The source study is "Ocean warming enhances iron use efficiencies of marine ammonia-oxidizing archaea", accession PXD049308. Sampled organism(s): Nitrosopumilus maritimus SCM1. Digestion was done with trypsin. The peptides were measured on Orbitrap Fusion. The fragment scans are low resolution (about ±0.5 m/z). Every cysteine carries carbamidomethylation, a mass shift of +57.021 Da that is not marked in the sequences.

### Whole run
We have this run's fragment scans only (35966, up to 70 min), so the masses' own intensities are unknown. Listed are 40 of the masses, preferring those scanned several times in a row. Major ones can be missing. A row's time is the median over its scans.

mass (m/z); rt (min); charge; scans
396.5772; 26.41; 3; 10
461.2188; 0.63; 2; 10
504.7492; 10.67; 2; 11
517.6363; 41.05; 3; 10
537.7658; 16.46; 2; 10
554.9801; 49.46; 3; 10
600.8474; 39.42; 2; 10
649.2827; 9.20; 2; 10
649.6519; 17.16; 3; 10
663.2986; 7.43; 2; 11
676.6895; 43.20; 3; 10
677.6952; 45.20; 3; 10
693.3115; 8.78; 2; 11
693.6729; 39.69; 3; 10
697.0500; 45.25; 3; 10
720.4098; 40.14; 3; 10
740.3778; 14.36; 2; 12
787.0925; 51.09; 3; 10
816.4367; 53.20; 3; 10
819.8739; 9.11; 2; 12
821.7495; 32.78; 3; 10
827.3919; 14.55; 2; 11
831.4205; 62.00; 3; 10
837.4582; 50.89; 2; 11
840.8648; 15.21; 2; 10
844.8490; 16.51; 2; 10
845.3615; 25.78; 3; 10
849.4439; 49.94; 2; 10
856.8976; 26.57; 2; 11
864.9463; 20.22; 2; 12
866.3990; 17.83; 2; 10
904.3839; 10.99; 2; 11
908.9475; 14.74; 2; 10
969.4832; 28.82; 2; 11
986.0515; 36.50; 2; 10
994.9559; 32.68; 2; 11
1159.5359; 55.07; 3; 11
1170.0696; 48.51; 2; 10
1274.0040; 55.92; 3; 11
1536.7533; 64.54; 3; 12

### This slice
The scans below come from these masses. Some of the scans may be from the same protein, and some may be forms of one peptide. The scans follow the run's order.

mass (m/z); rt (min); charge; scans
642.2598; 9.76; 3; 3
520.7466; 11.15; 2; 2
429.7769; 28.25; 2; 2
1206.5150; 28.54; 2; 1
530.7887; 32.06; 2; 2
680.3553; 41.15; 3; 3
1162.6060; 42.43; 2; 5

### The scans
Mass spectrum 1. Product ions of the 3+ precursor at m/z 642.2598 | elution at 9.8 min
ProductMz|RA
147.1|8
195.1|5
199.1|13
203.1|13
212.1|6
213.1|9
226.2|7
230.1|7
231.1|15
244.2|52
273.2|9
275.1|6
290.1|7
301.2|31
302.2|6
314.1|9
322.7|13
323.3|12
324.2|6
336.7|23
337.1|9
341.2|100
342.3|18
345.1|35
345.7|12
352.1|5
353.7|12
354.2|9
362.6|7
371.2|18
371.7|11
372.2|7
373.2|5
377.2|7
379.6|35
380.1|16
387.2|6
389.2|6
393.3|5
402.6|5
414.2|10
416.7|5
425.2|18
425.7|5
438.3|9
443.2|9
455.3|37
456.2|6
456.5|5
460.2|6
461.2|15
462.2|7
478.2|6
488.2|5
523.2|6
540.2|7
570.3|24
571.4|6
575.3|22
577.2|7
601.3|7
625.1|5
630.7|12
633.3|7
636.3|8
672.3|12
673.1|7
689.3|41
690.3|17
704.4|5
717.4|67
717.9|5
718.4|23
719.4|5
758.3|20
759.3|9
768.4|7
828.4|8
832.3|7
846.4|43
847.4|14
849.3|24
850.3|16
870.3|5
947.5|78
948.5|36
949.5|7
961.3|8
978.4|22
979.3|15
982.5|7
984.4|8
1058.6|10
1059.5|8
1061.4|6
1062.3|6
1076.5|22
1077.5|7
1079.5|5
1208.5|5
What each peak is:
- y3, 341.2
- y8, 947.5
- y6, 717.4
- y2, 244.2
- y7, 846.4
- b5, 689.3
- y4, 455.3
- y8 13C, 948.5
- b5++, 345.1
- b2, 301.2
- y5, 570.3
- b6, 849.3
- y9, 1076.5
- b4, 575.3
- b7, 978.4
- b6++, 425.2
- b5 13C, 690.3
- b6 13C, 850.3
- b3, 461.2
- b7 13C, 979.3
- b3++, 231.1
- y7 13C, 847.4
- b5-NH3, 672.3
- y3-H2O, 323.3
- y9-H2O, 1058.6
- a2, 273.2
- y4-NH3, 438.3
- b3-H2O, 443.2
- y1, 147.1
- y7-H2O, 828.4
- y9 13C, 1077.5
- b8++, 540.2
- y2-H2O, 226.2
- y4 13C, 456.2
- b8-H2O, 1061.4
- y5 13C, 571.4
- b9, 1208.5
- b8, 1079.5
Sequence: HYCNNCETEFDNPPK
How sure: confident, 99%

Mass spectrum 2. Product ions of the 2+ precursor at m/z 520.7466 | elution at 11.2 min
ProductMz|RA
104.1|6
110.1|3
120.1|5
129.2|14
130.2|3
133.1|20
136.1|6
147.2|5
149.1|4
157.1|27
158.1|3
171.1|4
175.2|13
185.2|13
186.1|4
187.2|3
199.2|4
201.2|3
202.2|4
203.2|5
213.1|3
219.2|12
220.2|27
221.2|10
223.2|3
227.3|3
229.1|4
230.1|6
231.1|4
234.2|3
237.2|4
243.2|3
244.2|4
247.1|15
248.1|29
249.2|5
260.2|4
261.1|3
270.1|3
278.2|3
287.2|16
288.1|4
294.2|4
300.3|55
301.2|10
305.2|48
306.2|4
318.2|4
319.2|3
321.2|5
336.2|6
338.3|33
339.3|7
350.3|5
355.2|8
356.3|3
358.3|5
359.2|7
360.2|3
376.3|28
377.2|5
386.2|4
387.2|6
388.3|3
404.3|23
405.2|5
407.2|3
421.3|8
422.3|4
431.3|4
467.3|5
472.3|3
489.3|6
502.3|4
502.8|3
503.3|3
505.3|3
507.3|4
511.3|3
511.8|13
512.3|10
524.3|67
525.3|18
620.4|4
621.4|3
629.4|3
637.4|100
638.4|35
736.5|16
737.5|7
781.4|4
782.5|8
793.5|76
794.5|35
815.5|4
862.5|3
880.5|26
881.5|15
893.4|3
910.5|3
What each peak is:
- y5, 637.4
- y7, 793.5
- y4, 524.3
- b3, 305.2
- y7 13C, 794.5
- y5 13C, 638.4
- y2, 338.3
- b2, 248.1
- a4, 376.3
- a2, 220.2
- y1-H2O, 157.1
- y8, 880.5
- b4, 404.3
- a1, 133.1
- y4 13C, 525.3
- b3-H2O, 287.2
- y6, 736.5
- y8 13C, 881.5
- precursor-H2O++, 511.8
- y1, 175.2
- y6 13C, 737.5
- b2-H2O, 230.1
- imm Y, 136.1
- y2-NH3, 321.2
- b4 13C, 405.2
- y3, 467.3
- y5-NH3, 620.4
- y4-NH3, 507.3
- b4-H2O, 386.2
- y8-H2O, 862.5
Sequence: CSGVIGEYR
How sure: confident, 99%

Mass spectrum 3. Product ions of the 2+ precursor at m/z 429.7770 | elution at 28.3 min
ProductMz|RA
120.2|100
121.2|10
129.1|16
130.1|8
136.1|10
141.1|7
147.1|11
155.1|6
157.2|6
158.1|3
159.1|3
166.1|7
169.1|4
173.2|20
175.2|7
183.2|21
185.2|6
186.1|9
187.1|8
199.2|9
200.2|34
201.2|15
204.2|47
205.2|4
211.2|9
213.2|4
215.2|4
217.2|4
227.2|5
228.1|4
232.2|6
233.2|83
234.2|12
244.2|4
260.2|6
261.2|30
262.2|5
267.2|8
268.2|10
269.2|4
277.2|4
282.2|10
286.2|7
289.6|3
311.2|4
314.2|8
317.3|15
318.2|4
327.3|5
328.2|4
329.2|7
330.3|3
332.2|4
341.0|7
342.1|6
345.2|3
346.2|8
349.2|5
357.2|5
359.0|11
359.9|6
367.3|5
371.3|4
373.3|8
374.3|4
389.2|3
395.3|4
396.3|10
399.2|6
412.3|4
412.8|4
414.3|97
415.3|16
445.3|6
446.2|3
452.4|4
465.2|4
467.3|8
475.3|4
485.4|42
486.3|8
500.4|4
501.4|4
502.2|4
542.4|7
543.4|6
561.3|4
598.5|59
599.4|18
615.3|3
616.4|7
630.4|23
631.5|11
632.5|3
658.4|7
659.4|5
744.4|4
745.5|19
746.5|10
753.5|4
What each peak is:
- imm F, 120.2
- y4, 414.3
- a2, 233.2
- y6, 598.5
- y2, 204.2
- y5, 485.4
- b2, 261.2
- y7, 745.5
- y6 13C, 599.4
- y4 13C, 415.3
- y1-H2O, 129.1
- y3, 317.3
- y1, 147.1
- y7 13C, 746.5
- y4-H2O, 396.3
- y2-H2O, 186.1
- y7++, 373.3
- y5 13C, 486.3
- b5, 542.4
- b4, 445.3
Sequence: LFLAPIGK
How sure: confident, 99%

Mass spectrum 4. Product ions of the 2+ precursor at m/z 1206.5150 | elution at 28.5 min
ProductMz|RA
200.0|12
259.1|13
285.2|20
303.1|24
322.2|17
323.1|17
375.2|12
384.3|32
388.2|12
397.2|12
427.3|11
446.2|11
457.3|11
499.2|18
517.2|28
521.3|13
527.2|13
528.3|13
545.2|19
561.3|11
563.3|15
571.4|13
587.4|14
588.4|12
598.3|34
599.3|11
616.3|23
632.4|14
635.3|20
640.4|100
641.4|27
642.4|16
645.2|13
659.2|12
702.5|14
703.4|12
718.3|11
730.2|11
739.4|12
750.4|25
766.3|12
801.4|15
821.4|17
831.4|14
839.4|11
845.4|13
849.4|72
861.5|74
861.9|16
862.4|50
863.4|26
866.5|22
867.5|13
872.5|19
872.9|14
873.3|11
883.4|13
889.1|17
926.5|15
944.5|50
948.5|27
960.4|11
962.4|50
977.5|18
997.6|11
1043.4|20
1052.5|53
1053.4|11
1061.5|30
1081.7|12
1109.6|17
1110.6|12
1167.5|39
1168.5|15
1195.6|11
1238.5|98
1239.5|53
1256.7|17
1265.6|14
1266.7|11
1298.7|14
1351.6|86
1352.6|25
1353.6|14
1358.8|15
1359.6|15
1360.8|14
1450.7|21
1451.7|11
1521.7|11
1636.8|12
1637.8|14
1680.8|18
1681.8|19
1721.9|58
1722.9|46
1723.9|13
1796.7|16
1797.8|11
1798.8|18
What each peak is:
- y11, 1238.5
- y12, 1351.6
- y7-NH3, 849.4
- y11 13C, 1239.5
- y9, 1052.5
- b10, 962.4
- b10-H2O, 944.5
- y10, 1167.5
- b7-H2O, 598.3
- b5-H2O, 384.3
- b11, 1061.5
- b6, 517.2
- y17++, 948.5
- y12 13C, 1352.6
- b4, 303.1
- b7, 616.3
- y7, 866.5
- y13, 1450.7
- b11-H2O, 1043.4
- b4-H2O, 285.2
- b6-H2O, 499.2
- y8-H2O, 977.5
- y16, 1796.7
- y10 13C, 1168.5
- y15 13C, 1637.8
- y7 13C, 867.5
- y4, 521.3
- y3-H2O, 388.2
- y15, 1636.8
- y9 13C, 1053.4
- y14, 1521.7
- y16 13C, 1797.8
- y13 13C, 1451.7
- b7-H2O 13C, 599.3
Sequence: SGGTVDVCDAVIADGETEDDQMK
How sure: confident, 99%

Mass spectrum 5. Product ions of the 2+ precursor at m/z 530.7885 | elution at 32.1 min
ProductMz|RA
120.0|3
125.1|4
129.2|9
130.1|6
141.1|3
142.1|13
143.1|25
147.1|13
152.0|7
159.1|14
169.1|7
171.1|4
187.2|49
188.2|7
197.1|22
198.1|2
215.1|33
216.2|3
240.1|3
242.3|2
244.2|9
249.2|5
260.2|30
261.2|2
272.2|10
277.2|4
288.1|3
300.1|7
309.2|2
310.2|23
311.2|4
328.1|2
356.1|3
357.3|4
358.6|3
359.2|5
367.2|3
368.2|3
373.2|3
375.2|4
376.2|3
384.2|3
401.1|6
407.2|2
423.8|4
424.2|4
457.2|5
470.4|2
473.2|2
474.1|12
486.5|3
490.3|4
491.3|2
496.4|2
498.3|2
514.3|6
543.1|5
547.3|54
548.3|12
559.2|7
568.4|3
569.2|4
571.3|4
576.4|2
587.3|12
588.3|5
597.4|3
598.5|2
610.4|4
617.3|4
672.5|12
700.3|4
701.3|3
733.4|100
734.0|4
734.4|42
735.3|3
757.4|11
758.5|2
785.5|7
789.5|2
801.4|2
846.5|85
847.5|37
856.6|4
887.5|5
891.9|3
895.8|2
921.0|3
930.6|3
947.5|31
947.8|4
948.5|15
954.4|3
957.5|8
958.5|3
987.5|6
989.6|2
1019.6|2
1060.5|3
What each peak is:
- y6, 733.4
- y7, 846.5
- y5, 547.3
- a2, 187.2
- y7 13C, 847.5
- b2, 215.1
- y8, 947.5
- y2, 260.2
- b3-H2O, 310.2
- b2-H2O, 197.1
- imm W, 159.1
- y1, 147.1
- y8++, 474.1
- y5 13C, 548.3
- y1-H2O, 129.2
- b4, 514.3
- y3, 375.2
- b5, 571.3
- y3-H2O, 357.3
- y4, 490.3
- b7, 801.4
- b4-H2O, 496.4
- y2-H2O, 242.3
Sequence: LTLWGDDIK
How sure: confident, 99%

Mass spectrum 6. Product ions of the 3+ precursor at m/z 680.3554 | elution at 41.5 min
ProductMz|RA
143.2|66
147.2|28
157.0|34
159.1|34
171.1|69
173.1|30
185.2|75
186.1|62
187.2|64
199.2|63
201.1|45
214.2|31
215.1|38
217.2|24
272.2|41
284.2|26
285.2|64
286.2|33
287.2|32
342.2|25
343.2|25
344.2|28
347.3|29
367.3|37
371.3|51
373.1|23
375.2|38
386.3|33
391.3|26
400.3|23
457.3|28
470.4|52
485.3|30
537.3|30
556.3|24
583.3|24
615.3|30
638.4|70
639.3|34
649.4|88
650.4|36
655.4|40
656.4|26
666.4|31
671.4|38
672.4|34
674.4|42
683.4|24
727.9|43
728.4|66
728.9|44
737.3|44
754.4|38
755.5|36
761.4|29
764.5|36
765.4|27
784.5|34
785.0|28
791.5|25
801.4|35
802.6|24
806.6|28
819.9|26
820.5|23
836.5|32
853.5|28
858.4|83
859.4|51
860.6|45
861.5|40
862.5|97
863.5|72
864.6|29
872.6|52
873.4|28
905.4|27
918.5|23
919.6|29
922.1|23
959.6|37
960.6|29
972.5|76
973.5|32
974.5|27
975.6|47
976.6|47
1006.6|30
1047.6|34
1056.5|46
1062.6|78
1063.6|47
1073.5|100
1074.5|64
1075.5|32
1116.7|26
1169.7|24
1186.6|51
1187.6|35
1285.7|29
What each peak is:
- y9, 1073.5
- y7, 858.4
- y8, 972.5
- y5, 638.4
- b2, 171.1
- a2, 143.2
- b3, 285.2
- y9 13C, 1074.5
- y10, 1186.6
- y7 13C, 859.4
- precursor-H2O+++, 674.4
- b7, 655.4
- b8, 754.4
- y6, 801.4
- y10 13C, 1187.6
- y5 13C, 639.3
- y8 13C, 973.5
- y4, 537.3
- y11, 1285.7
- b9, 853.5
- y1, 147.2
- b6, 556.3
Sequence: AVNVGDVVVITNGYTNEFK
How sure: confident, 99%

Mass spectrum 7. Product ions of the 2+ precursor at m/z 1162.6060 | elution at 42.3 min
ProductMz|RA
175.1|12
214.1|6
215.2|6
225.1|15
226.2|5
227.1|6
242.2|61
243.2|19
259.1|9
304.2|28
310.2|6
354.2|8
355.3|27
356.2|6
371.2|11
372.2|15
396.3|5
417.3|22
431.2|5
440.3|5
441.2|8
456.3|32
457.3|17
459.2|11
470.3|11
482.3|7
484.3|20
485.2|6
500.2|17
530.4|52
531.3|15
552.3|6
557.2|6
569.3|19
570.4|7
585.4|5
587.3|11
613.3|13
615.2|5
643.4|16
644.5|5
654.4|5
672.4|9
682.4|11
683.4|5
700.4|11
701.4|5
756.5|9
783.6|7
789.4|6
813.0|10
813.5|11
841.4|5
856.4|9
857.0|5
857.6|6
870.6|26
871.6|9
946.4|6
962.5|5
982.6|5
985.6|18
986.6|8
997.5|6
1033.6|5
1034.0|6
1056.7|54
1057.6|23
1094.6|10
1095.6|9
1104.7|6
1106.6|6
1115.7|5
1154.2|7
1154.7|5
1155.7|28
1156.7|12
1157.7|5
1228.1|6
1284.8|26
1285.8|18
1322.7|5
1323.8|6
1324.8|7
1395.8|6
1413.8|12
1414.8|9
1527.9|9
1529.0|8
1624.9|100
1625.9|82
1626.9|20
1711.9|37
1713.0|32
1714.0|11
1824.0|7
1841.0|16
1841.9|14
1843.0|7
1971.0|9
What each peak is:
- y14, 1624.9
- y14 13C, 1625.9
- b2, 242.2
- y9, 1056.7
- y4, 530.4
- y15, 1711.9
- a4, 456.3
- y15 13C, 1713.0
- y2, 304.2
- y10, 1155.7
- b3, 355.3
- y11, 1284.8
- y7, 870.6
- y9 13C, 1057.6
- y3, 417.3
- b4, 484.3
- y10-H2O++, 569.3
- y8, 985.6
- y11 13C, 1285.8
- y5, 643.4
- y16, 1841.0
- y4 13C, 531.3
- b2-NH3, 225.1
- y16 13C, 1841.9
- b5, 613.3
- y12, 1413.8
- y10 13C, 1156.7
- y1, 175.1
- b6, 700.4
- b6-H2O, 682.4
- y14++, 813.0
- y15++, 856.4
- y6, 756.5
- y13, 1527.9
- y12 13C, 1414.8
- y7 13C, 871.6
- a6, 672.4
- y8 13C, 986.6
- y13 13C, 1529.0
- y16-NH3, 1824.0
- y12-H2O, 1395.8
- b4 13C, 485.2
- b3 13C, 356.2
- a2, 214.1
- b6 13C, 701.4
- y5 13C, 644.5
- b12-NH3, 1322.7
- a5, 585.4
Sequence: IQLEESPNEEVADNLILIER
How sure: confident, 99%

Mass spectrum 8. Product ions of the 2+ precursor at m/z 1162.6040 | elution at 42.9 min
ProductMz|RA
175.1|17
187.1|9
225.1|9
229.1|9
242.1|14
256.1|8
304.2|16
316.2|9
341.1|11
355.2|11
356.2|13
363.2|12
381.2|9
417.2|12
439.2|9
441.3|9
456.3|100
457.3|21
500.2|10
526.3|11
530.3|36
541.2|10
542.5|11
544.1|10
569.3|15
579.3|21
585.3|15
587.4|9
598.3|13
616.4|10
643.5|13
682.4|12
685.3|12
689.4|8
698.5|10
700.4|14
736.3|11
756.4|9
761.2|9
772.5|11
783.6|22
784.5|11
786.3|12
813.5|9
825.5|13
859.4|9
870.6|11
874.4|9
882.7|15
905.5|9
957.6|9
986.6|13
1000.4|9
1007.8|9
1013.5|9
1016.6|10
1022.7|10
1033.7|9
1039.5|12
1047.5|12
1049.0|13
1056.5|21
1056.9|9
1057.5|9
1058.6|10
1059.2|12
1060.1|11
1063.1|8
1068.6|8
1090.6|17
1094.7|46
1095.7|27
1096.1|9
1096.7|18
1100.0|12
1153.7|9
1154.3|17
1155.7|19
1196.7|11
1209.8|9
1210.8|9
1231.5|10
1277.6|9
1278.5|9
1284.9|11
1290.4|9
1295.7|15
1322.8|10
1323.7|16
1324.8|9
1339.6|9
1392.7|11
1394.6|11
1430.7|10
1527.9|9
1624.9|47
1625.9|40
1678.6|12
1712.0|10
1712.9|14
The same precursor as scan 7. Shared peaks include that scan's y4, y5, y7, y9, y10, y13, y14 and y15.
What each peak is:
- a4, 456.3
- y14, 1624.9
- y14 13C, 1625.9
- y4, 530.3
- y9, 1056.5
- y10, 1155.7
- y1, 175.1
- y2, 304.2
- a5, 585.3
- b2, 242.1
- b6, 700.4
- y5, 643.5
- b6-H2O, 682.4
- y3, 417.2
- b3, 355.2
- y7, 870.6
- y15, 1712.0
- y13, 1527.9
- b12, 1339.6
- precursor-H2O++, 1153.7
- b2-NH3, 225.1
Sequence: IQLEESPNEEVADNLILIER
How sure: confident, 99%

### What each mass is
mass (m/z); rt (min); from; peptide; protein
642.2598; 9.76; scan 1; HYCNNCETEFDNPPK; Uncharacterized protein (A9A496)
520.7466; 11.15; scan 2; CSGVIGEYR; Uncharacterized protein (A9A496)
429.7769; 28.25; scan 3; LFLAPIGK; Uncharacterized protein (A9A496)
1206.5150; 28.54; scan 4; SGGTVDVCDAVIADGETEDDQMK; Nucleic acid binding OB-fold tRNA/helicase-type (A9A1Y8)
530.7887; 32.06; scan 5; LTLWGDDIK; Nucleic acid binding OB-fold tRNA/helicase-type (A9A1Y8)
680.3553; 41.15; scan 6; AVNVGDVVVITNGYTNEFK; Nucleic acid binding OB-fold tRNA/helicase-type (A9A1Y8)
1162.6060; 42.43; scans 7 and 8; IQLEESPNEEVADNLILIER; Uncharacterized protein (A9A496)

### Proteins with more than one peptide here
- Scans 1, 2, 3, 7 and 8: 4 peptides of Uncharacterized protein (Nmar_0689, A9A496). These scans cover residues 32-39, 48-82 and 90-98 of its 113 residues.
- Scans 4, 5 and 6: 3 peptides of Nucleic acid binding OB-fold tRNA/helicase-type (Nmar_0505, A9A1Y8). These scans cover residues 36-86 of its 104 residues.